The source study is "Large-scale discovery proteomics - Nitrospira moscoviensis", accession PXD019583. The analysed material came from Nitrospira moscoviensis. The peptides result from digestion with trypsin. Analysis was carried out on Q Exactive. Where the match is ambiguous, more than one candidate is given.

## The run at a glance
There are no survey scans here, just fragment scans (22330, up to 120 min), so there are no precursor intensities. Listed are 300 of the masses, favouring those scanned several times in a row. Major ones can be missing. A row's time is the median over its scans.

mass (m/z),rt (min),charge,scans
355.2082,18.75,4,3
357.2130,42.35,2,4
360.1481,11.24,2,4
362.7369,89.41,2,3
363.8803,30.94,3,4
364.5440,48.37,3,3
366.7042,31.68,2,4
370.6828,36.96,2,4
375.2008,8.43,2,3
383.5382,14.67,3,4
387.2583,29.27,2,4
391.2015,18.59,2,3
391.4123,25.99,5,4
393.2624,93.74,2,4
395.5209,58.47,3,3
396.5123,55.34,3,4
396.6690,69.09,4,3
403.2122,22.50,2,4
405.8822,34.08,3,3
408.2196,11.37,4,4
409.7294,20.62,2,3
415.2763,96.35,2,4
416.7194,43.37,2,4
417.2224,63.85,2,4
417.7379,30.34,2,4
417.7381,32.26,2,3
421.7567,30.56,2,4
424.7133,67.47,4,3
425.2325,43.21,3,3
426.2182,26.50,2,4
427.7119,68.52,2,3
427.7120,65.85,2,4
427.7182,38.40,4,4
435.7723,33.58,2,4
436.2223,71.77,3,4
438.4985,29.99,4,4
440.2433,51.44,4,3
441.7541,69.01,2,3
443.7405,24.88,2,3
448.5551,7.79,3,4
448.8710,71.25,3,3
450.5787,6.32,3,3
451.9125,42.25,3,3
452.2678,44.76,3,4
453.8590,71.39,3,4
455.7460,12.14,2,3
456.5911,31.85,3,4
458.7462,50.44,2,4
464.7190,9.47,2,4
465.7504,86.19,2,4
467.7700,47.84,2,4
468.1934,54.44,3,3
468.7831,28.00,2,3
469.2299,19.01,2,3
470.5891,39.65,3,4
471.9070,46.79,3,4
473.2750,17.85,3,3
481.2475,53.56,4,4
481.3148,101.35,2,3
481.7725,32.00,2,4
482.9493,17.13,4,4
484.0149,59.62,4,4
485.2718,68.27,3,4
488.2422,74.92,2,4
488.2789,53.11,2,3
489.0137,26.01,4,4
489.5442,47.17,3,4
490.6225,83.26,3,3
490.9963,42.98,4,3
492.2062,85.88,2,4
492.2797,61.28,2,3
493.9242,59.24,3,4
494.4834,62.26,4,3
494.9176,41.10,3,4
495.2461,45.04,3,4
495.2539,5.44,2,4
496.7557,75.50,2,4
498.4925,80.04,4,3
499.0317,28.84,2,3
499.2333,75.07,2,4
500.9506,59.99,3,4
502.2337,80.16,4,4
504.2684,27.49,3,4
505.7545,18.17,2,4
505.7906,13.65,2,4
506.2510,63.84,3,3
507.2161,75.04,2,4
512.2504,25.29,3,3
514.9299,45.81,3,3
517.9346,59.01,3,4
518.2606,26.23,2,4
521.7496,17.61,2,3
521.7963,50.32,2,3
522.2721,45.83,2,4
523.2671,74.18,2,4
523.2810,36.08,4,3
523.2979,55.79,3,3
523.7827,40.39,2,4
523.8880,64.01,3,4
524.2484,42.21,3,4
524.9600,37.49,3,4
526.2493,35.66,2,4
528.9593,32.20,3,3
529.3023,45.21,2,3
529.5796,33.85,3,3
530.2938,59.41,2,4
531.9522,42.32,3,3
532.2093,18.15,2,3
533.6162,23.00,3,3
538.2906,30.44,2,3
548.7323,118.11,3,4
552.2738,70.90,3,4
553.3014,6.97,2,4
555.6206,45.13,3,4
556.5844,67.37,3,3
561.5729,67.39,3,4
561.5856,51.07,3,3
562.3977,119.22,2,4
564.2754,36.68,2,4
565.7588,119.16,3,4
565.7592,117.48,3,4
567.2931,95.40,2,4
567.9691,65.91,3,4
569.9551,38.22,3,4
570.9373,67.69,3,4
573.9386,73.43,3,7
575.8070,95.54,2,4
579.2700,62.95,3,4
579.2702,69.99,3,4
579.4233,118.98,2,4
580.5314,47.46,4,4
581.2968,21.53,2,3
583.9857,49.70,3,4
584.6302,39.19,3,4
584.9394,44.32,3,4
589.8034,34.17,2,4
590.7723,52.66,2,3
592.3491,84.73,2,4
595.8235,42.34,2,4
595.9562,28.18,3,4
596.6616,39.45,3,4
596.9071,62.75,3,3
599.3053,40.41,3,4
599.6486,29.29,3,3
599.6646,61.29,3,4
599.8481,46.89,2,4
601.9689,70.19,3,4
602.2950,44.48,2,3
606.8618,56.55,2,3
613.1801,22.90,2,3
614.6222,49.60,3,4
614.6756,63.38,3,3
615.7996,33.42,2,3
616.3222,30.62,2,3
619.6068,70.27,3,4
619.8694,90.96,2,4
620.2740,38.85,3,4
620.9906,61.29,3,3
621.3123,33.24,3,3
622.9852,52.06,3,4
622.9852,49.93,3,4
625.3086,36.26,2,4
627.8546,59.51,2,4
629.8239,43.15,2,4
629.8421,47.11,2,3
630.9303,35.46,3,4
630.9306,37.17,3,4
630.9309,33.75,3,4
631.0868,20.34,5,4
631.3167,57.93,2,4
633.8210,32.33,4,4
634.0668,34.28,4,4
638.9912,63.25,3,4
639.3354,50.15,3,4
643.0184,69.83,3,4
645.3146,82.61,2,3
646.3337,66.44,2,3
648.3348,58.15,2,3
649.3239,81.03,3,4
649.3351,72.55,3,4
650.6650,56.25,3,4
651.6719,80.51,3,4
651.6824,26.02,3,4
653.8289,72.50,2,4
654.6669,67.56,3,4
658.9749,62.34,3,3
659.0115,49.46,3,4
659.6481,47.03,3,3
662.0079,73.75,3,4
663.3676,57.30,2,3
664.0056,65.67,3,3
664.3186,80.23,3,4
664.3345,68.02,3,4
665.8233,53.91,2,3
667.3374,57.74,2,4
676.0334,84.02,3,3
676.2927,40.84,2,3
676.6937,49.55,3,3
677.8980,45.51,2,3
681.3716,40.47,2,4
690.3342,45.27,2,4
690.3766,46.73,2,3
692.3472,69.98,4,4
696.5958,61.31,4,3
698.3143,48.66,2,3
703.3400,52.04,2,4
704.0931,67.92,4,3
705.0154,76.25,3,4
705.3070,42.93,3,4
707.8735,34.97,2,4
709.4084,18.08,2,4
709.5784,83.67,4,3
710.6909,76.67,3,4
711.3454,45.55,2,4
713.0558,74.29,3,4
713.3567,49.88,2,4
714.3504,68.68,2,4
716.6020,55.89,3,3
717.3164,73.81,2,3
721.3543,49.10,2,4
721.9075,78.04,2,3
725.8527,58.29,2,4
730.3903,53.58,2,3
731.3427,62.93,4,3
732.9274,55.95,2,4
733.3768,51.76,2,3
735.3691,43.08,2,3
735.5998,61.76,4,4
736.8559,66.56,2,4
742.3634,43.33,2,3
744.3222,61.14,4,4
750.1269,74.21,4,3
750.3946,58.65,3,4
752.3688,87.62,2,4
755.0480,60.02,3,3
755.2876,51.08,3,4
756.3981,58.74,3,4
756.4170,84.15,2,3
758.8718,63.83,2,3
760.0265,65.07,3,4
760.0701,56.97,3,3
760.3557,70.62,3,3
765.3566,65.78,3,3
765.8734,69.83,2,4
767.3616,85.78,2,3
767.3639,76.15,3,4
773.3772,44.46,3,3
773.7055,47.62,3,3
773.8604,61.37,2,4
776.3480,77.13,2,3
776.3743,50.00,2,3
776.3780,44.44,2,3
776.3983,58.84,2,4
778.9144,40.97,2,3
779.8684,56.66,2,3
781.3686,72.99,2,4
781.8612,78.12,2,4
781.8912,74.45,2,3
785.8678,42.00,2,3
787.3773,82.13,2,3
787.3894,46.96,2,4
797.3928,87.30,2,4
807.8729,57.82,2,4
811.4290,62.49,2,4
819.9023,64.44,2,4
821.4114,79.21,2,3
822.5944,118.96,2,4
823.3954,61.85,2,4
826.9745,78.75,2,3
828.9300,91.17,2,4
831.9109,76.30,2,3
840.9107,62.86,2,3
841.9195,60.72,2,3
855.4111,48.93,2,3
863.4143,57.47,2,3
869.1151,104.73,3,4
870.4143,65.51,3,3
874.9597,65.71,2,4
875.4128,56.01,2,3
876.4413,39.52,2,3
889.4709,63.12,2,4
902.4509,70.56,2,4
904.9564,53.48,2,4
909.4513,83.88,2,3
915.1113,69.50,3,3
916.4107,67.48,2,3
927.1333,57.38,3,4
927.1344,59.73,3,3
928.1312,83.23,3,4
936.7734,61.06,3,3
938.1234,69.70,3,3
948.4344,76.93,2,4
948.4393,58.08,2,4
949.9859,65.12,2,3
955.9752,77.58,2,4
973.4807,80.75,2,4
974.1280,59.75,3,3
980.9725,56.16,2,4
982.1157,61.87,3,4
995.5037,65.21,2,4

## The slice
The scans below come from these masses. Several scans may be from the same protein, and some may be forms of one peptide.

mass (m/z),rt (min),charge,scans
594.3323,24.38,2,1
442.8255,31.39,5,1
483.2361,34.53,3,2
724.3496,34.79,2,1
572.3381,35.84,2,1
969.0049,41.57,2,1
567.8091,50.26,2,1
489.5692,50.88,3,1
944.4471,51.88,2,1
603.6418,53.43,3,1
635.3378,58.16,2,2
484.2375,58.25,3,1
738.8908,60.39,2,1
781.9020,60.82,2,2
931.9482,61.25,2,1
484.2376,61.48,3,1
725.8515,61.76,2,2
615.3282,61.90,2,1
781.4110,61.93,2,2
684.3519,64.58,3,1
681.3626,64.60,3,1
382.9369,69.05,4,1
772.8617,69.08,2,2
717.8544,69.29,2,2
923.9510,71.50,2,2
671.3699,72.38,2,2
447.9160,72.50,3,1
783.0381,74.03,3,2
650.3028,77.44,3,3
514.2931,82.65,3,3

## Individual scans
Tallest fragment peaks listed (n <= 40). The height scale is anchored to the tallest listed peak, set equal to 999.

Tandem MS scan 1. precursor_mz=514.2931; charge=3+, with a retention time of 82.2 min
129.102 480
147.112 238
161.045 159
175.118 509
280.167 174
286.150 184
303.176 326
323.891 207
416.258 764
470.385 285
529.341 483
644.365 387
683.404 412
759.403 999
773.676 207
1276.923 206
Matched peaks:
- 175.118: y1+
- 303.176: y2+
- 416.258: y3+
- 529.341: y4+
- 644.365: y5+
- 683.404: b6+
- 286.150: y2-NH3+
Putative peptide: AKLEQLVDDLIQR
Probability correct: 0.98
Source protein: Chaperone protein DnaK (dnaK, A0A0K2GDF1)

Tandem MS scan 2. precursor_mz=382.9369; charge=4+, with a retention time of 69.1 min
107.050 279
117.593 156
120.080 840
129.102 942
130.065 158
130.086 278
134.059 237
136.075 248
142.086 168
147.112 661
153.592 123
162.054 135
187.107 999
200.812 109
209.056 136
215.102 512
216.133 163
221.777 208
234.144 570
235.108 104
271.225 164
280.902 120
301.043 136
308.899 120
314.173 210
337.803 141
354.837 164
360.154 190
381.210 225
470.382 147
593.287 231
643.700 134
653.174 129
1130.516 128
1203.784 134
Matched peaks:
- 147.112: y1+
- 234.144: y2+
- 381.210: y3+
- 129.102: y1-H2O+
- 130.086: y1-NH3+
- 216.133: y2-H2O+
- 1130.516: b10-H2O+
- 120.080: immonium F
Putative peptide: KPSWNVMMSSFSK
Probability correct: 0.70
Source protein: SpoVT-AbrB domain-containing protein (NITMOv2_1061, A0A0K2GA82), if the peptide is right

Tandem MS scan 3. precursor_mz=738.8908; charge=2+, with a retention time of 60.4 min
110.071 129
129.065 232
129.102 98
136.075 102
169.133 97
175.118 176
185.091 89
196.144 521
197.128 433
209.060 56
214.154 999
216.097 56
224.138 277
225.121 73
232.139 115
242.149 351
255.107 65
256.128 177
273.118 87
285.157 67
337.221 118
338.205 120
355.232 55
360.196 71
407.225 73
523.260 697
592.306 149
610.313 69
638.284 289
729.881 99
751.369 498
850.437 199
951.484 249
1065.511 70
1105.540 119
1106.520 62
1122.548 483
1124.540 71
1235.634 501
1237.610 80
Matched peaks:
- 175.118: y1+
- 232.139: y2+
- 360.196: y3+
- 523.260: y4+
- 638.284: y5+
- 751.369: y6+
- 850.437: y7+
- 951.484: y8+
- 1122.548: y10+
- 1235.634: y11+
- 242.149: b2+
- 355.232: b3+
- 224.138: b2-H2O+
- 225.121: b2-NH3+
- 337.221: b3-H2O+
- 338.205: b3-NH3+
- 610.313: b6-NH3+
- 214.154: a2+
- 729.881: precursor-H2O++
- 216.097: int(NT)
- 255.107: int(GNT-H2O)
- 273.118: int(GNT)
- 136.075: immonium Y
Putative peptide: QILGNTVLDYQGR
Probability correct: 0.99
Source protein: Lysine--tRNA ligase (lysU, A0A0K2GCL3)

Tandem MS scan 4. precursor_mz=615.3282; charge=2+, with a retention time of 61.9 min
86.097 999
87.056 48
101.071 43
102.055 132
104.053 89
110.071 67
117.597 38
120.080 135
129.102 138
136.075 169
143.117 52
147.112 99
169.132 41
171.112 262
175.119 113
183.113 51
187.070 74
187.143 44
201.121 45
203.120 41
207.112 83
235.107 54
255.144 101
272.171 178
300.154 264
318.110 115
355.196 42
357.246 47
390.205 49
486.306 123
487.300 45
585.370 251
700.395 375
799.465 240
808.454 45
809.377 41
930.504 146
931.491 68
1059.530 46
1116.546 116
Matched peaks:
- 175.119: y1+
- 272.171: y2+
- 486.306: y4+
- 585.370: y5+
- 700.395: y6+
- 799.465: y7+
- 930.504: y8+
- 171.112: b2+
- 300.154: b3+
- 255.144: y2-NH3+
- 143.117: a2+
- 183.113: int(VT-H2O)
- 187.070: int(GE)
- 201.121: int(VT)
- 318.110: int(GEM)
- 86.097: immonium L/I
- 102.055: immonium E
- 104.053: immonium M
Putative peptide: IGEMVDVTIPR
Probability correct: 0.99
Source protein: ABC transporter, ATP-binding protein NrtD (NITMOv2_1273, A0A0K2G9Q5)

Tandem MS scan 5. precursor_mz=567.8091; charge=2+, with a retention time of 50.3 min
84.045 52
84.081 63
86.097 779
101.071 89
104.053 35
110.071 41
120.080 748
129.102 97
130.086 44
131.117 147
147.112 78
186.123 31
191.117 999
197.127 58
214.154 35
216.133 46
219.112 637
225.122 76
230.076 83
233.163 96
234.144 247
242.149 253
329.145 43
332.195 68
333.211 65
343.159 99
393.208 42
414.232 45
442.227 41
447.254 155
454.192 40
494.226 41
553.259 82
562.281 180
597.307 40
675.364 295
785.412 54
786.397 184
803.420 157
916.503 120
Matched peaks:
- 147.112: y1+
- 234.144: y2+
- 333.211: y3+
- 447.254: y4+
- 562.281: y5+
- 675.364: y6+
- 803.420: y7+
- 916.503: y8+
- 219.112: b2+
- 332.195: b3+
- 129.102: y1-H2O+
- 130.086: y1-NH3+
- 216.133: y2-H2O+
- 785.412: y7-H2O+
- 786.397: y7-NH3+
- 393.208: y7-H2O++
- 191.117: a2+
- 214.154: int(LQ-CO)
- 230.076: int(DN)
- 242.149: int(LQ)
- 329.145: int(DNV)
- 343.159: int(IDN)
- 442.227: int(IDNV)
- 84.045: immonium Q-NH3
- 84.081: immonium K-NH3
- 86.097: immonium L/I
- 101.071: immonium Q
- 120.080: immonium F
Putative peptide: AFLQIDNVSK
Probability correct: 0.99
Source protein: ABC transporter, ATP-binding protein NrtD (NITMOv2_1273, A0A0K2G9Q5)

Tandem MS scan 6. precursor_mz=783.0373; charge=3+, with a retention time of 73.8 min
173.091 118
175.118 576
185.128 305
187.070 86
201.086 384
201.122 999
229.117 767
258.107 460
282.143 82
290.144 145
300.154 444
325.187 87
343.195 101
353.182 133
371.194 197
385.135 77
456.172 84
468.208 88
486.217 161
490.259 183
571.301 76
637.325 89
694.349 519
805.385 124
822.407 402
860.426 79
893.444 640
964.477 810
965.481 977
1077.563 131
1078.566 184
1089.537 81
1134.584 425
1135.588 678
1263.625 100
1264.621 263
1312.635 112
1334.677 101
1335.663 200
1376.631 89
Matched peaks:
- 860.426: y8+
- 1089.537: y10+
- 1376.631: y13+
- 185.128: b2+
- 371.194: b4+
- 1312.635: y13-CH4SO+
- 353.182: b4-H2O+
- 343.195: a4+
Putative peptide: ALEGTDAEAIESATQSLM[+15.9949]AASHK
Probability correct: 0.60
Source protein: Chaperone protein DnaK (dnaK, A0A0K2GDF1), if the peptide is right
Looks chimeric with: DIAEGLAAQGFTVDR/2 at m/z 781.89, with y1+ 175.118, b2+ 229.117, y2+ 290.144, b3+ 300.154, b5+ 486.217, y4+ 490.259, y5+ 637.325, y6+ 694.349, y7+ 822.407, y8+ 893.444, y9+ 964.477, y10+ 1077.563, y11+ 1134.584, y12+ 1263.625

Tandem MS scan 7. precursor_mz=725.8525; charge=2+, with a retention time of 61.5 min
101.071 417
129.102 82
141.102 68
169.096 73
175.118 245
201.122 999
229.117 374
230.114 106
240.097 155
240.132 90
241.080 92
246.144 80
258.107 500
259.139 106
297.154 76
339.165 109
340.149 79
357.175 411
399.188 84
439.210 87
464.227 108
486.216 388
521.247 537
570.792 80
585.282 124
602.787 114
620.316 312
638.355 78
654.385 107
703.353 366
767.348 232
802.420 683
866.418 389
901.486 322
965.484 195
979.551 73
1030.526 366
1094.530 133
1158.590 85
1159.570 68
Matched peaks:
- 175.118: y1+
- 464.227: y4+
- 521.247: y5+
- 620.316: y6+
- 767.348: y7+
- 866.418: y8+
- 965.484: y9+
- 1094.530: y10+
- 229.117: b2+
- 357.175: b3+
- 486.216: b4+
- 585.282: b5+
- 259.139: y2-NH3+
- 703.353: y7-CH4SO+
- 802.420: y8-CH4SO+
- 901.486: y9-CH4SO+
- 1030.526: y10-CH4SO+
- 1158.590: y11-CH4SO+
- 602.787: y11-H2O++
- 339.165: b3-H2O+
- 340.149: b3-NH3+
- 201.122: a2+
- 230.114: int(QE-CO)
- 240.097: int(QE-H2O)
- 258.107: int(QE)
- 101.071: immonium Q
Putative peptide: DIQEVVM[+15.9949]VGGMTR
Probability correct: 0.99
Source protein: Chaperone protein DnaK (dnaK, A0A0K2GDF1)

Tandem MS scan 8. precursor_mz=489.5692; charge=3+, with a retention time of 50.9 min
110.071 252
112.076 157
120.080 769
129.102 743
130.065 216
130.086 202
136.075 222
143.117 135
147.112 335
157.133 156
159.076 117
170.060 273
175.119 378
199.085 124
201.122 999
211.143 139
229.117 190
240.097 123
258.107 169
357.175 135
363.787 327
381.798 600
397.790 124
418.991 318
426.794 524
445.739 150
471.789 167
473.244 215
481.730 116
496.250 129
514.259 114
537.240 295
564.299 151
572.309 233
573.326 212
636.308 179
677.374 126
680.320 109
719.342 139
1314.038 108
Relative to scan 7, the neutral mass is about 16.00 Da heavier. The peaks in common include scan 7's b2+, b3+ and y1+. Moved by the same mass: scan 7's y5+ to 537.240, y6+ to 636.308.
Matched peaks:
- 175.119: y1+
- 537.240: y5+
- 636.308: y6+
- 229.117: b2+
- 357.175: b3+
- 473.244: y5-CH4SO+
- 572.309: y6-CH4SO+
- 719.342: y7-CH4SO+
- 201.122: a2+
Putative peptide: DIQEVVM[+15.9949]VGGM[+15.9949]TR
Probability correct: 0.90
Source protein: Chaperone protein DnaK (dnaK, A0A0K2GDF1)

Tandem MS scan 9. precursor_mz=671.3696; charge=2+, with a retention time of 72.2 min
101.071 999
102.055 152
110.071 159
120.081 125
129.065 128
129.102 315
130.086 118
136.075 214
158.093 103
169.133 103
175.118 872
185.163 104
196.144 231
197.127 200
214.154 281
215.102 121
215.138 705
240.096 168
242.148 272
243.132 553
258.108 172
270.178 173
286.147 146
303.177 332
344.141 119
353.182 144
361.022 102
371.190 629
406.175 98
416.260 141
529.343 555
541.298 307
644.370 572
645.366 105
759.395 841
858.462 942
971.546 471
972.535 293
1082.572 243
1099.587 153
Relative to scan 1, this peptide measures about 199.13 Da lighter. Recurring here: that scan's y1+, y2+, y3+, y4+ and y5+.
Matched peaks:
- 175.118: y1+
- 303.177: y2+
- 416.260: y3+
- 529.343: y4+
- 644.370: y5+
- 759.395: y6+
- 858.462: y7+
- 971.546: y8+
- 243.132: b2+
- 371.190: b3+
- 158.093: y1-NH3+
- 286.147: y2-NH3+
- 1082.572: y9-NH3+
- 541.298: y9-H2O++
- 353.182: b3-H2O+
- 215.138: a2+
- 214.154: int(QL-CO)
- 215.102: int(VD)
- 240.096: int(EQ-H2O)
- 242.148: int(QL)
- 258.108: int(EQ)
- 344.141: int(DDL)
- 101.071: immonium Q
- 102.055: immonium E
Putative peptide: LEQLVDDLIQR
Probability correct: 0.99
Source protein: Chaperone protein DnaK (dnaK, A0A0K2GDF1)

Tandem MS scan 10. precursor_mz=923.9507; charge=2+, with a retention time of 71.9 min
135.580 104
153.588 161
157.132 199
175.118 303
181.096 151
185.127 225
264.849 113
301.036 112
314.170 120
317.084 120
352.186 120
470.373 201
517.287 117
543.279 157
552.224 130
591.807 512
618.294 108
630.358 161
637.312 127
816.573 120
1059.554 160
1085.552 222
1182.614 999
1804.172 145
Matched peaks:
- 175.118: y1+
- 630.358: y6+
- 1085.552: y11+
- 543.279: y11++
- 1182.614: y12+
- 591.807: y12++
- 185.127: b2+
- 314.170: b3+
- 157.132: a2+
Putative peptide: ALEYGMPPTAGEGIGIDR
Probability correct: 0.90
Source protein: Lysine--tRNA ligase (lysU, A0A0K2GCL3)

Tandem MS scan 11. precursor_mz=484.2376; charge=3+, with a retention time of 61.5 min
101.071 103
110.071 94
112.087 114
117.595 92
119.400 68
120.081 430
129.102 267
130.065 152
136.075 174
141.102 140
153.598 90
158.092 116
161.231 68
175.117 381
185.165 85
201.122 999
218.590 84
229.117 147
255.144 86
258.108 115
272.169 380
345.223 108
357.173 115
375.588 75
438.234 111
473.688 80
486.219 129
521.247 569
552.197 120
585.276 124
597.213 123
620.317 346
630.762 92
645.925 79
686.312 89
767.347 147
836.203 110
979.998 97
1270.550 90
The same neutral mass as scan 7, in a different charge state and at about the same time. Recurring here: that scan's b2+, b3+, b4+, b5+, y1+, y5+, y6+ and y7+.
Matched peaks:
- 175.117: y1+
- 521.247: y5+
- 620.317: y6+
- 767.347: y7+
- 229.117: b2+
- 357.173: b3+
- 486.219: b4+
- 585.276: b5+
- 158.092: y1-NH3+
- 201.122: a2+
- 258.108: int(QE)
- 101.071: immonium Q
- 112.087: immonium R-NH3
Putative peptide: DIQEVVM[+15.9949]VGGMTR
Probability correct: 0.99
Source protein: Chaperone protein DnaK (dnaK, A0A0K2GDF1)

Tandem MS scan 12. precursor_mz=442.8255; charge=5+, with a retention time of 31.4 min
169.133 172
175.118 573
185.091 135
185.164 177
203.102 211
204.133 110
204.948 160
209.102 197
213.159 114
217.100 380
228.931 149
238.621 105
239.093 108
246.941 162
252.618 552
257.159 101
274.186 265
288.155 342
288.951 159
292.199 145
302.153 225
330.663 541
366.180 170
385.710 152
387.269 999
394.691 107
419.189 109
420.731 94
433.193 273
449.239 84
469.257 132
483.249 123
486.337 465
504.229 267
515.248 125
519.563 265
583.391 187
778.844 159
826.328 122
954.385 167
Matched peaks:
- 175.118: y1+
- 274.186: y2+
- 387.269: y3+
- 486.337: y4+
- 583.391: y5+
- 292.199: y5++
- 209.102: b2+
- 433.193: b4+
- 217.100: b4++
- 504.229: b5+
- 252.618: b5++
- 302.153: b6++
- 330.663: b7++
- 366.180: b8++
- 394.691: b9++
- 419.189: b14+++
- 778.844: b17++
- 519.563: b17+++
- 257.159: y2-NH3+
- 185.164: int(VL-CO)
- 213.159: int(VL)
Putative peptide: HASHAVGAGSADGHSVDAPVLVR
Probability correct: 0.99
Source protein: ABC transporter, ATP-binding protein NrtD (NITMOv2_1273, A0A0K2G9Q5)

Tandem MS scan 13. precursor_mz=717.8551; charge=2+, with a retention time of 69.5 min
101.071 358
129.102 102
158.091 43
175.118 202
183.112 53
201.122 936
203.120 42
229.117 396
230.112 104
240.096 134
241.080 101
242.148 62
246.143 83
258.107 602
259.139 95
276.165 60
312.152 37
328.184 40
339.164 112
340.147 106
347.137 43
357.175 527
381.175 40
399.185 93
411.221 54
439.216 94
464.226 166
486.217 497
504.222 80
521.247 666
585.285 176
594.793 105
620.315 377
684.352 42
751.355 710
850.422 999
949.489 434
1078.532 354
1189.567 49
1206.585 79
Relative to scan 7, the neutral mass is about 15.99 Da lighter. Shared peaks include scan 7's b2+, b3+, b4+, b5+, y1+, y4+, y5+ and y6+. Shifted by that mass: scan 7's y7+ to 751.355, y8+ to 850.422, y9+ to 949.489, y10+ to 1078.532.
Matched peaks:
- 175.118: y1+
- 276.165: y2+
- 464.226: y4+
- 521.247: y5+
- 620.315: y6+
- 751.355: y7+
- 850.422: y8+
- 949.489: y9+
- 1078.532: y10+
- 1206.585: y11+
- 229.117: b2+
- 357.175: b3+
- 486.217: b4+
- 585.285: b5+
- 684.352: b6+
- 158.091: y1-NH3+
- 259.139: y2-NH3+
- 504.222: y5-NH3+
- 1189.567: y11-NH3+
- 594.793: y11-H2O++
- 339.164: b3-H2O+
- 340.147: b3-NH3+
- 201.122: a2+
- 230.112: int(QE-CO)
- 240.096: int(QE-H2O)
- 242.148: int(IQ)
- 258.107: int(QE)
- 328.184: int(EVV)
- 347.137: int(GGMT)
- 101.071: immonium Q
Putative peptide: DIQEVVMVGGMTR
Probability correct: 0.99
Source protein: Chaperone protein DnaK (dnaK, A0A0K2GDF1)

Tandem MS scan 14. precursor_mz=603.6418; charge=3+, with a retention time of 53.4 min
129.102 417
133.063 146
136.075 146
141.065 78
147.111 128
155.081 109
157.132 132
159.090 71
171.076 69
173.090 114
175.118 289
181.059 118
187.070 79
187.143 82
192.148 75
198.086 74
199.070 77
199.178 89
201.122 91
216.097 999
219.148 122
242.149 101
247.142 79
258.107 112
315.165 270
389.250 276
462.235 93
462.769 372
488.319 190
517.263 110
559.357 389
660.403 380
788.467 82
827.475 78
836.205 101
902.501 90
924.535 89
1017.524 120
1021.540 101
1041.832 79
Matched peaks:
- 175.118: y1+
- 389.250: y3+
- 488.319: y4+
- 559.357: y5+
- 660.403: y6+
- 788.467: y7+
- 902.501: y8+
- 1017.524: y9+
- 216.097: b2+
- 315.165: b3+
- 462.235: b4+
- 198.086: b2-H2O+
- 199.070: b2-NH3+
- 155.081: int(TA-H2O)
- 173.090: int(TA)
- 187.070: int(AD)
- 201.122: int(VT)
- 219.148: int(VF-CO)
- 247.142: int(VF)
- 258.107: int(AAD)
Putative peptide: SQVFSTAADNQTAVTIR
Probability correct: 0.99
Source protein: Chaperone protein DnaK (dnaK, A0A0K2GDF1)

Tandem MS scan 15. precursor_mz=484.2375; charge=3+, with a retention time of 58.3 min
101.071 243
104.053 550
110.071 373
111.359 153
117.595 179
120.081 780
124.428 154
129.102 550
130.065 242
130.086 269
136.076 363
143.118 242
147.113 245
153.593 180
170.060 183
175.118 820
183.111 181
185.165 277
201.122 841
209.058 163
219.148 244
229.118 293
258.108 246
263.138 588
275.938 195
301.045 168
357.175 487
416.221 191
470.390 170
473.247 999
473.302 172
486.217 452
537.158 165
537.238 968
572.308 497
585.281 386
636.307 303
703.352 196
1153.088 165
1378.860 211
Same neutral mass as scan 7, in a different charge state, but 3 min earlier. A modification may sit on another residue here, which would move the fragments between the two sites. The peaks in common include scan 7's b2+, b3+, b4+, b5+ and y1+.
Matched peaks:
- 175.118: y1+
- 537.238: y5+
- 636.307: y6+
- 229.118: b2+
- 357.175: b3+
- 486.217: b4+
- 585.281: b5+
- 416.221: y4-CH4SO+
- 572.308: y6-CH4SO+
- 703.352: y7-CH4SO+
- 201.122: a2+
- 101.071: immonium Q
- 104.053: immonium M
Putative peptide: DIQEVVMVGGM[+15.9949]TR
Probability correct: 0.99
Source protein: Chaperone protein DnaK (dnaK, A0A0K2GDF1)

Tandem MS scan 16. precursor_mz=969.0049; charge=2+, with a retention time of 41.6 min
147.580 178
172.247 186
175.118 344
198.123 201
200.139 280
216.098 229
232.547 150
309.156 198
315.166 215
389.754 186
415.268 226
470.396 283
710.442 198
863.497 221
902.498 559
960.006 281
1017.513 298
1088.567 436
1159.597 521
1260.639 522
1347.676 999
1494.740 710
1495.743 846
Matched peaks:
- 175.118: y1+
- 902.498: y8+
- 1088.567: y10+
- 1159.597: y11+
- 1260.639: y12+
- 1347.676: y13+
- 1494.740: y14+
- 198.123: b2-H2O+
- 216.098: int(SQ)
- 315.166: int(SQV)
- 1495.743: y14+ M+1
Putative peptide: KSQVFSTAADNQTAVTIR
Probability correct: 0.90
Source protein: Chaperone protein DnaK (dnaK, A0A0K2GDF1)

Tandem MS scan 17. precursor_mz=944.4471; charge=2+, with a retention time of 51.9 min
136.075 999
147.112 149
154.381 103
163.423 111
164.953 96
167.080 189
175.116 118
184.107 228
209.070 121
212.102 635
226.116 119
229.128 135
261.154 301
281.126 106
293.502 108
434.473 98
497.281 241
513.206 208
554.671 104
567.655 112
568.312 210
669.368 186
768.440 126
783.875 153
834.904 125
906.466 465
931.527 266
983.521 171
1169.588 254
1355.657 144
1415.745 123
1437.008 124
Matched peaks:
- 147.112: y1+
- 261.154: y2+
- 497.281: y4+
- 568.312: y5+
- 669.368: y6+
- 768.440: y7+
- 983.521: y9+
- 1169.588: y11+
- 1355.657: y12+
- 783.875: y14++
- 184.107: int(PN-CO)
- 212.102: int(PN)
- 513.206: int(PNWD)
- 136.075: immonium Y
Putative peptide: SAYPNWDASQVTAHVNK
Probability correct: 0.99
Source protein: ABC transporter, ATP-binding protein NrtD (NITMOv2_1273, A0A0K2G9Q5)

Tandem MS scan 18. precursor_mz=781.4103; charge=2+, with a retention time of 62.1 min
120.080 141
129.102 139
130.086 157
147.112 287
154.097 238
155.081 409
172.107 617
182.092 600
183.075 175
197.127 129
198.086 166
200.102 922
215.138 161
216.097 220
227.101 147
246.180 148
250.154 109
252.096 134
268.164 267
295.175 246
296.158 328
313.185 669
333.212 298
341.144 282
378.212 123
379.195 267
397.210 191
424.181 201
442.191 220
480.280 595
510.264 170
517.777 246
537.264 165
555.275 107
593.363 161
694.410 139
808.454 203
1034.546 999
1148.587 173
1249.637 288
Matched peaks:
- 147.112: y1+
- 246.180: y2+
- 333.212: y3+
- 480.280: y4+
- 593.363: y5+
- 694.410: y6+
- 808.454: y7+
- 1034.546: y9+
- 517.777: y9++
- 1148.587: y10+
- 1249.637: y11+
- 200.102: b2+
- 313.185: b3+
- 129.102: y1-H2O+
- 130.086: y1-NH3+
- 182.092: b2-H2O+
- 183.075: b2-NH3+
- 295.175: b3-H2O+
- 296.158: b3-NH3+
- 397.210: b4-NH3+
- 510.264: b5-H2O+
- 172.107: a2+
- 197.127: int(IT-H2O)
- 198.086: int(TN-H2O)
- 215.138: int(IT)
- 216.097: int(TN)
- 227.101: int(PE)
- 341.144: int(NPE)
- 442.191: int(TNPE)
- 555.275: int(PENTI)
- 120.080: immonium F
Putative peptide: QAITNPENTIFSVK
Probability correct: 0.99
Source protein: Chaperone protein DnaK (dnaK, A0A0K2GDF1)

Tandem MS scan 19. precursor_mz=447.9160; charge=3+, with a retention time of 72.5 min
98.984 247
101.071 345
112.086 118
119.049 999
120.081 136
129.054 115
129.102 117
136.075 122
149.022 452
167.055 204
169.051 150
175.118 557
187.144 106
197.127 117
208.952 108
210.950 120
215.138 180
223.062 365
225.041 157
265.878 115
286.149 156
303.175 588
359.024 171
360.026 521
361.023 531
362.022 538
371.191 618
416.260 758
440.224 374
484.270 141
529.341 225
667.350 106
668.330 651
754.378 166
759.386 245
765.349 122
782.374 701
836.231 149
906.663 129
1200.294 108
The same neutral mass as scan 9, in a different charge state and at about the same time. The peaks in common include that scan's b3+, y1+, y2+, y3+, y4+ and y6+.
Matched peaks:
- 175.118: y1+
- 303.175: y2+
- 416.260: y3+
- 529.341: y4+
- 759.386: y6+
- 371.191: b3+
- 484.270: b4+
- 286.149: y2-NH3+
- 215.138: a2+
- 101.071: immonium Q
- 112.086: immonium R-NH3
Putative peptide: LEQLVDDLIQR
Probability correct: 0.99
Source protein: Chaperone protein DnaK (dnaK, A0A0K2GDF1)

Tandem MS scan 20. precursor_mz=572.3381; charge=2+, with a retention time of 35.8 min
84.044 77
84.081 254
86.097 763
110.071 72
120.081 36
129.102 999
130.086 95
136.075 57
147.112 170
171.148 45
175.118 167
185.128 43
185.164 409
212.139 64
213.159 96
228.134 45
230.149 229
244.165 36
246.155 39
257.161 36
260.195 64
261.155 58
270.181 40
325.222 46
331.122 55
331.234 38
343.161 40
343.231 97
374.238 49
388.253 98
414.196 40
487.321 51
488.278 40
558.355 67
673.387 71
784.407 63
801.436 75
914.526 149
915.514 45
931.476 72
Matched peaks:
- 147.112: y1+
- 260.195: y2+
- 331.234: y3+
- 388.253: y4+
- 487.321: y5+
- 244.165: y5++
- 558.355: y6+
- 673.387: y7+
- 801.436: y8+
- 914.526: y9+
- 230.149: b2+
- 343.231: b3+
- 129.102: y1-H2O+
- 130.086: y1-NH3+
- 784.407: y8-NH3+
- 212.139: b2-H2O+
- 325.222: b3-H2O+
- 185.128: int(AL)
- 228.134: int(AVG)
- 343.161: int(DAVG)
- 414.196: int(QDAV)
- 84.044: immonium Q-NH3
- 84.081: immonium K-NH3
- 86.097: immonium L/I
Putative peptide: TKIQDAVGALK
Probability correct: 0.99
Source protein: Chaperone protein DnaK (dnaK, A0A0K2GDF1)

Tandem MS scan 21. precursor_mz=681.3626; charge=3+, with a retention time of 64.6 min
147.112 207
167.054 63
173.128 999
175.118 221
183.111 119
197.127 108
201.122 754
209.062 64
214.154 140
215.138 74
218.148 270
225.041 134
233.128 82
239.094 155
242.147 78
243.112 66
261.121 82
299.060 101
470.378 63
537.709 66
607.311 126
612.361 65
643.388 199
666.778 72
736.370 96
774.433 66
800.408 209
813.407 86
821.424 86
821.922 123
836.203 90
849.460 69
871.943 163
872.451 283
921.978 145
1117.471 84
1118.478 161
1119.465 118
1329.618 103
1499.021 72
Matched peaks:
- 147.112: y1+
- 218.148: y2+
- 607.311: y10++
- 821.424: y14++
- 871.943: y15++
- 201.122: b2+
- 183.111: b2-H2O+
- 173.128: a2+
- 821.922: y14++ M+1
- 872.451: y15++ M+1
Putative peptide: SLVTSLLDHERIETTEAK
Probability correct: 0.90
Source protein: Large ribosomal subunit protein bL17 (rplQ, A0A0K2GAN0)

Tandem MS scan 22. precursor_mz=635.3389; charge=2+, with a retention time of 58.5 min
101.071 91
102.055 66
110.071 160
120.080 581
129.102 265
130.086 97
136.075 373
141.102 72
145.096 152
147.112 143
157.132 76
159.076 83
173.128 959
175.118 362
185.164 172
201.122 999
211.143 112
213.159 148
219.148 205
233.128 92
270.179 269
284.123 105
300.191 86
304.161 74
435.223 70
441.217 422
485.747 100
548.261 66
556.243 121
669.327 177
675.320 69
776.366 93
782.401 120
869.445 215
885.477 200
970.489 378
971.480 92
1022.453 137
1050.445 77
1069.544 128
Against scan 21, this peptide measures about 772.40 Da lighter. The peaks in common include scan 21's b2+. Moved by the same mass, divided by the ion's charge: scan 21's y14++ to 435.223 (y7++ here), y15++ to 485.747 (y8++ here).
Matched peaks:
- 175.118: y1+
- 304.161: y2+
- 441.217: y3+
- 556.243: y4+
- 669.327: y5+
- 782.401: y6+
- 869.445: y7+
- 435.223: y7++
- 970.489: y8+
- 485.747: y8++
- 1069.544: y9+
- 201.122: b2+
- 300.191: b3+
- 173.128: a2+
- 185.164: int(LV-CO)
- 213.159: int(LV)
- 102.055: immonium E
- 110.071: immonium H
Putative peptide: SLVTSLLDHER
Probability correct: 0.99
Source protein: Large ribosomal subunit protein bL17 (rplQ, A0A0K2GAN0)

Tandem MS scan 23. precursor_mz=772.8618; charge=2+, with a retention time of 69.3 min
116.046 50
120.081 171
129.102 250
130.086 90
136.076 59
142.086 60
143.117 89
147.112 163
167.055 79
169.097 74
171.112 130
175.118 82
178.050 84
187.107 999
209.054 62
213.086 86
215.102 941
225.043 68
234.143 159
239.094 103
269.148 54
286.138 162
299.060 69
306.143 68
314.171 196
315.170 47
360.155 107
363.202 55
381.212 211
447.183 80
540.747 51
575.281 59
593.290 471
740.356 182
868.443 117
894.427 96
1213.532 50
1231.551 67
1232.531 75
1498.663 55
Matched peaks:
- 147.112: y1+
- 234.143: y2+
- 381.212: y3+
- 1232.531: y10+
- 129.102: y1-H2O+
- 130.086: y1-NH3+
- 363.202: y3-H2O+
- 120.081: immonium F
Putative peptide: KPSWNVM[+15.9949]MSSFSK
Probability correct: 0.50
Alternatives: KPSWNVMM[+15.9949]SSFSK (0.35)
Source protein: SpoVT-AbrB domain-containing protein (NITMOv2_1061, A0A0K2GA82)

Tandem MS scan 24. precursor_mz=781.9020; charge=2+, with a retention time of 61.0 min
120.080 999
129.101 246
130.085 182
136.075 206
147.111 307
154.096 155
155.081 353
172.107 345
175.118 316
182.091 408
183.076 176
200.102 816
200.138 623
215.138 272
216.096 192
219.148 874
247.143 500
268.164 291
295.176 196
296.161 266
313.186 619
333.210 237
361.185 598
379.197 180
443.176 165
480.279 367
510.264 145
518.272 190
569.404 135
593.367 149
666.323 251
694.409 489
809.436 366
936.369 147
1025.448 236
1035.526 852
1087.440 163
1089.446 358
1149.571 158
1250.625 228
Compared with scan 18, this peptide measures about 0.98 Da heavier. Recurring here: that scan's b2+, b3+, y1+, y3+, y4+, y5+ and y6+. Shifted by that mass, divided by the ion's charge: that scan's y7+ to 809.436, y9+ to 1035.526, y9++ to 518.272, y10+ to 1149.571, y11+ to 1250.625.
Matched peaks:
- 147.111: y1+
- 333.210: y3+
- 480.279: y4+
- 593.367: y5+
- 694.409: y6+
- 809.436: y7+
- 1035.526: y9+
- 518.272: y9++
- 1149.571: y10+
- 1250.625: y11+
- 200.102: b2+
- 313.186: b3+
- 129.101: y1-H2O+
- 130.085: y1-NH3+
- 182.091: b2-H2O+
- 183.076: b2-NH3+
- 295.176: b3-H2O+
- 296.161: b3-NH3+
- 510.264: b5-H2O+
- 172.107: a2+
- 215.138: int(IT)
- 216.096: int(TN)
- 443.176: int(PEN[+0.9840]T)
- 120.080: immonium F
Putative peptide: QAITNPEN[+0.9840]TIFSVK
Probability correct: 0.99
Source protein: Chaperone protein DnaK (dnaK, A0A0K2GDF1)

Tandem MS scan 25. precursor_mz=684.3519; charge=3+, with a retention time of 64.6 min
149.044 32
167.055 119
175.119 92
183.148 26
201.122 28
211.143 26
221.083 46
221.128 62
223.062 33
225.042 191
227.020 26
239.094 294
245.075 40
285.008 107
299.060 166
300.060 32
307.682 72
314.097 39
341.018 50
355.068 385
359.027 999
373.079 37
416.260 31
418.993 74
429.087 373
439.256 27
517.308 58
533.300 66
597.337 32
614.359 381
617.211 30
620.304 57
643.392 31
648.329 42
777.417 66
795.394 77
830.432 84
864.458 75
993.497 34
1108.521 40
Matched peaks:
- 175.119: y1+
- 416.260: y3+
- 517.308: y4+
- 614.359: y5+
- 307.682: y5++
- 777.417: y6+
- 864.458: y7+
- 993.497: y8+
- 1108.521: y9+
- 620.304: b6+
- 830.432: b8+
- 597.337: y5-NH3+
- 221.128: a2+
- 439.256: int(PLLD)
Putative peptide: TFDKGAPLLDESYPTIQR
Probability correct: 0.99
Source protein: Iron-sulfur cluster carrier protein (NITMOv2_0339, A0A0K2G844)

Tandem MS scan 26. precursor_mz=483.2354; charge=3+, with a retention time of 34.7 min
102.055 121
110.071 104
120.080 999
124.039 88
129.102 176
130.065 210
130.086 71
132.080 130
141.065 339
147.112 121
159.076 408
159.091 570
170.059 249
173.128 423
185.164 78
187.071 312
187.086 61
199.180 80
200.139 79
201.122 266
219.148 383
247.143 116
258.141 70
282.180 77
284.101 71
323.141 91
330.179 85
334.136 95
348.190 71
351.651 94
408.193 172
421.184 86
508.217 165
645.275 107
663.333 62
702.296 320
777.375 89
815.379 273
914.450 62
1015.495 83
Matched peaks:
- 147.112: y1+
- 421.184: y4+
- 508.217: y5+
- 645.275: y6+
- 323.141: y6++
- 702.296: y7+
- 351.651: y7++
- 815.379: y8+
- 408.193: y8++
- 914.450: y9+
- 1015.495: y10+
- 187.071: b2+
- 334.136: b3+
- 129.102: y1-H2O+
- 130.086: y1-NH3+
- 159.076: a2+
- 173.128: int(VT-CO)
- 201.122: int(VT)
- 219.148: int(FV-CO)
- 247.143: int(FV)
- 330.179: int(FVT-H2O)
- 348.190: int(FVT)
- 102.055: immonium E
- 110.071: immonium H
- 120.080: immonium F
Putative peptide: GEFVTVIGHSGC[+57.0215]GK
Probability correct: 0.99
Source protein: ABC transporter, ATP-binding protein NrtD (NITMOv2_1273, A0A0K2G9Q5)

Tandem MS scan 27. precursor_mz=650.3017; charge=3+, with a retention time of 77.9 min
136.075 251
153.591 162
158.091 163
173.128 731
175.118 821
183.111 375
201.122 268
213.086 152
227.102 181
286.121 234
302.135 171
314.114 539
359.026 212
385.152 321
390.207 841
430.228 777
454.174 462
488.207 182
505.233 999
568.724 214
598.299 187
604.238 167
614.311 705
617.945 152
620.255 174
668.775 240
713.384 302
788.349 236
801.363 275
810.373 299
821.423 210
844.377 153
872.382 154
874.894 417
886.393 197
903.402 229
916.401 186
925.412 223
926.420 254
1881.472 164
Matched peaks:
- 175.118: y1+
- 390.207: y3+
- 505.233: y4+
- 568.724: y9++
- 668.775: y11++
- 810.373: y14++
- 874.894: y15++
- 925.412: y16++
- 201.122: b2+
- 158.091: y1-NH3+
- 488.207: y4-NH3+
- 801.363: y14-H2O++
- 916.401: y16-H2O++
- 183.111: b2-H2O+
- 173.128: a2+
- 302.135: int(TEA)
- 136.075: immonium Y
Putative peptide: VTEAVITVPAYFDDSQR, carrying a calcium ion in place of two protons (+37.947 Da) at an undetermined site
Probability correct: 0.90
Source protein: Chaperone protein DnaK (dnaK, A0A0K2GDF1)

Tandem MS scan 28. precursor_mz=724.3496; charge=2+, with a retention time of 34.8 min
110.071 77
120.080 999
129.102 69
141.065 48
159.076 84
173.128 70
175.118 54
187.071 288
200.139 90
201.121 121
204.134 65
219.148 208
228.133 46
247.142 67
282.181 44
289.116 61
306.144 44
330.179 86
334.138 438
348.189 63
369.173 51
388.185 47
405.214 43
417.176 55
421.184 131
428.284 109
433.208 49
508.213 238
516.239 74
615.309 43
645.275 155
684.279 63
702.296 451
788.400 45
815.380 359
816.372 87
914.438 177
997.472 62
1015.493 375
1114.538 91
Same neutral mass as scan 26, at another charge and at about the same time. The peaks in common include that scan's b2+, b3+, y4+, y5+, y6+, y7+, y8+ and y10+.
Matched peaks:
- 204.134: y2+
- 421.184: y4+
- 508.213: y5+
- 645.275: y6+
- 702.296: y7+
- 815.380: y8+
- 1015.493: y10+
- 187.071: b2+
- 334.138: b3+
- 433.208: b4+
- 129.102: y1-H2O+
- 684.279: y7-H2O+
- 516.239: b5-H2O+
- 615.309: b6-H2O+
- 159.076: a2+
- 306.144: a3+
- 405.214: a4+
- 173.128: int(VT-CO)
- 201.121: int(VT)
- 219.148: int(FV-CO)
- 247.142: int(FV)
- 330.179: int(FVT-H2O)
- 348.189: int(FVT)
- 110.071: immonium H
- 120.080: immonium F
Putative peptide: GEFVTVIGHSGC[+57.0215]GK
Probability correct: 0.99
Source protein: ABC transporter, ATP-binding protein NrtD (NITMOv2_1273, A0A0K2G9Q5)

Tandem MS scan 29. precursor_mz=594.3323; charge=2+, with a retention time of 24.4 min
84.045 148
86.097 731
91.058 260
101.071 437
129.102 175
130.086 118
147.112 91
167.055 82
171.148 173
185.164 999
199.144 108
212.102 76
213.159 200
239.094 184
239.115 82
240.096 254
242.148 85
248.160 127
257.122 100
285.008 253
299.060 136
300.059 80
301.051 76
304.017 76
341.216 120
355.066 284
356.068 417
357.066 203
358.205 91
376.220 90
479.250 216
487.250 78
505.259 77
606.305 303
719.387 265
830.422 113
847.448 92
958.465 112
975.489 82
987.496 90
Matched peaks:
- 147.112: y1+
- 248.160: y2+
- 376.220: y3+
- 505.259: y4+
- 606.305: y5+
- 719.387: y6+
- 847.448: y7+
- 213.159: b2+
- 341.216: b3+
- 129.102: y1-H2O+
- 130.086: y1-NH3+
- 358.205: y3-H2O+
- 487.250: y4-H2O+
- 830.422: y7-NH3+
- 479.250: y8-H2O++
- 185.164: a2+
- 242.148: int(IQ)
- 257.122: int(QQ)
- 84.045: immonium E-H2O
- 86.097: immonium L/I
- 101.071: immonium Q
Putative peptide: VIQQITEQTK
Probability correct: 0.99
Source protein: Iron-sulfur cluster carrier protein (NITMOv2_0339, A0A0K2G844)

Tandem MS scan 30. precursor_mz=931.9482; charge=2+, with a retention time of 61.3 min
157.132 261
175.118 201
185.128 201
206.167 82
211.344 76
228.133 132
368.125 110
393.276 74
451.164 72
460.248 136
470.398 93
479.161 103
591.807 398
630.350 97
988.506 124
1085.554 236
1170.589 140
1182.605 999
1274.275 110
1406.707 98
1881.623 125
Compared with scan 10, the neutral mass is about 16.00 Da heavier. Shared peaks include that scan's b2+, y1+, y6+, y11+, y12+ and y12++.
Matched peaks:
- 175.118: y1+
- 460.248: y4+
- 630.350: y6+
- 988.506: y10+
- 1085.554: y11+
- 1182.605: y12+
- 591.807: y12++
- 185.128: b2+
- 157.132: a2+
- 228.133: int(GIG)
- 368.125: int(YGM[+15.9949])
Putative peptide: ALEYGM[+15.9949]PPTAGEGIGIDR
Probability correct: 0.90
Source protein: Lysine--tRNA ligase (lysU, A0A0K2GCL3)

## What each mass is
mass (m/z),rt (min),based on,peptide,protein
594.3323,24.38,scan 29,VIQQITEQTK,Iron-sulfur cluster carrier protein (A0A0K2G844)
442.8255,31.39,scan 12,HASHAVGAGSADGHSVDAPVLVR,"ABC transporter, ATP-binding protein NrtD (A0A0K2G9Q5)"
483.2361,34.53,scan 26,GEFVTVIGHSGC[+57.0215]GK,"ABC transporter, ATP-binding protein NrtD (A0A0K2G9Q5)"
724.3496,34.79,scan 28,GEFVTVIGHSGC[+57.0215]GK,"ABC transporter, ATP-binding protein NrtD (A0A0K2G9Q5)"
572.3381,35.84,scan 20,TKIQDAVGALK,dnaK
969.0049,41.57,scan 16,KSQVFSTAADNQTAVTIR,dnaK
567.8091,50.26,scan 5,AFLQIDNVSK,"ABC transporter, ATP-binding protein NrtD (A0A0K2G9Q5)"
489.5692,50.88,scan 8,DIQEVVM[+15.9949]VGGM[+15.9949]TR,dnaK
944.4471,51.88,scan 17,SAYPNWDASQVTAHVNK,"ABC transporter, ATP-binding protein NrtD (A0A0K2G9Q5)"
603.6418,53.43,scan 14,SQVFSTAADNQTAVTIR,dnaK
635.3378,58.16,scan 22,SLVTSLLDHER,rplQ
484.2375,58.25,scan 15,DIQEVVMVGGM[+15.9949]TR,dnaK
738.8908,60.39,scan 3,QILGNTVLDYQGR,lysU
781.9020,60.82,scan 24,QAITNPEN[+0.9840]TIFSVK,dnaK
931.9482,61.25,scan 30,ALEYGM[+15.9949]PPTAGEGIGIDR,lysU
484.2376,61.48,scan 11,DIQEVVM[+15.9949]VGGMTR,dnaK
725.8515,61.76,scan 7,DIQEVVM[+15.9949]VGGMTR,dnaK
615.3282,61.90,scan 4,IGEMVDVTIPR,"ABC transporter, ATP-binding protein NrtD (A0A0K2G9Q5)"
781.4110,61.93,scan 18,QAITNPENTIFSVK,dnaK
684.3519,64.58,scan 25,TFDKGAPLLDESYPTIQR,Iron-sulfur cluster carrier protein (A0A0K2G844)
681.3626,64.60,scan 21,SLVTSLLDHERIETTEAK,rplQ
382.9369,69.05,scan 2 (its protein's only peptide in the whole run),KPSWNVMMSSFSK (uncertain),"SpoVT-AbrB domain-containing protein (A0A0K2GA82), if the peptide is right (rests on one peptide)"
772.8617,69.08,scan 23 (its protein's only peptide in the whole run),KPSWNVM[+15.9949]MSSFSK (site uncertain),SpoVT-AbrB domain-containing protein (A0A0K2GA82) (rests on one peptide)
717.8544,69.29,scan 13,DIQEVVMVGGMTR,dnaK
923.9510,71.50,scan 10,ALEYGMPPTAGEGIGIDR,lysU
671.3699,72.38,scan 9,LEQLVDDLIQR,dnaK
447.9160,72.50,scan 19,LEQLVDDLIQR,dnaK
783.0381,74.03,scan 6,ALEGTDAEAIESATQSLM[+15.9949]AASHK (uncertain),"dnaK, if the peptide is right"
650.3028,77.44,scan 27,VTEAVITVPAYFDDSQR with a calcium ion in place of two protons (+37.947 Da) (unlocalised),dnaK
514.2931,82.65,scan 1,AKLEQLVDDLIQR,dnaK

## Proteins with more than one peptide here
- Scans 1, 7, 8, 9, 11, 13, 14, 15, 16, 18, 19, 20, 24 and 27: 8 peptides of Chaperone protein DnaK (dnaK, A0A0K2GDF1). These scans cover residues 57-70, 135-151, 298-310, 328-340, 417-434 and 558-568 of its 639 residues. Scan 6 may belong here too.
- Scans 3, 10 and 30: 2 peptides of Lysine--tRNA ligase (lysU, A0A0K2GCL3). These scans cover residues 293-305 and 452-469 of its 494 residues.
- Scans 4, 5, 12, 17, 26 and 28: 5 peptides of ABC transporter, ATP-binding protein NrtD (NITMOv2_1273, A0A0K2G9Q5). These scans cover residues 2-11, 35-48, 105-121, 220-230 and 257-279 of its 280 residues.
- Scans 21 and 22: 2 peptides of Large ribosomal subunit protein bL17 (rplQ, A0A0K2GAN0). These scans cover residues 23-40 of its 142 residues.
- Scans 25 and 29: 2 peptides of Iron-sulfur cluster carrier protein (NITMOv2_0339, A0A0K2G844). These scans cover residues 24-33 and 269-286 of its 308 residues.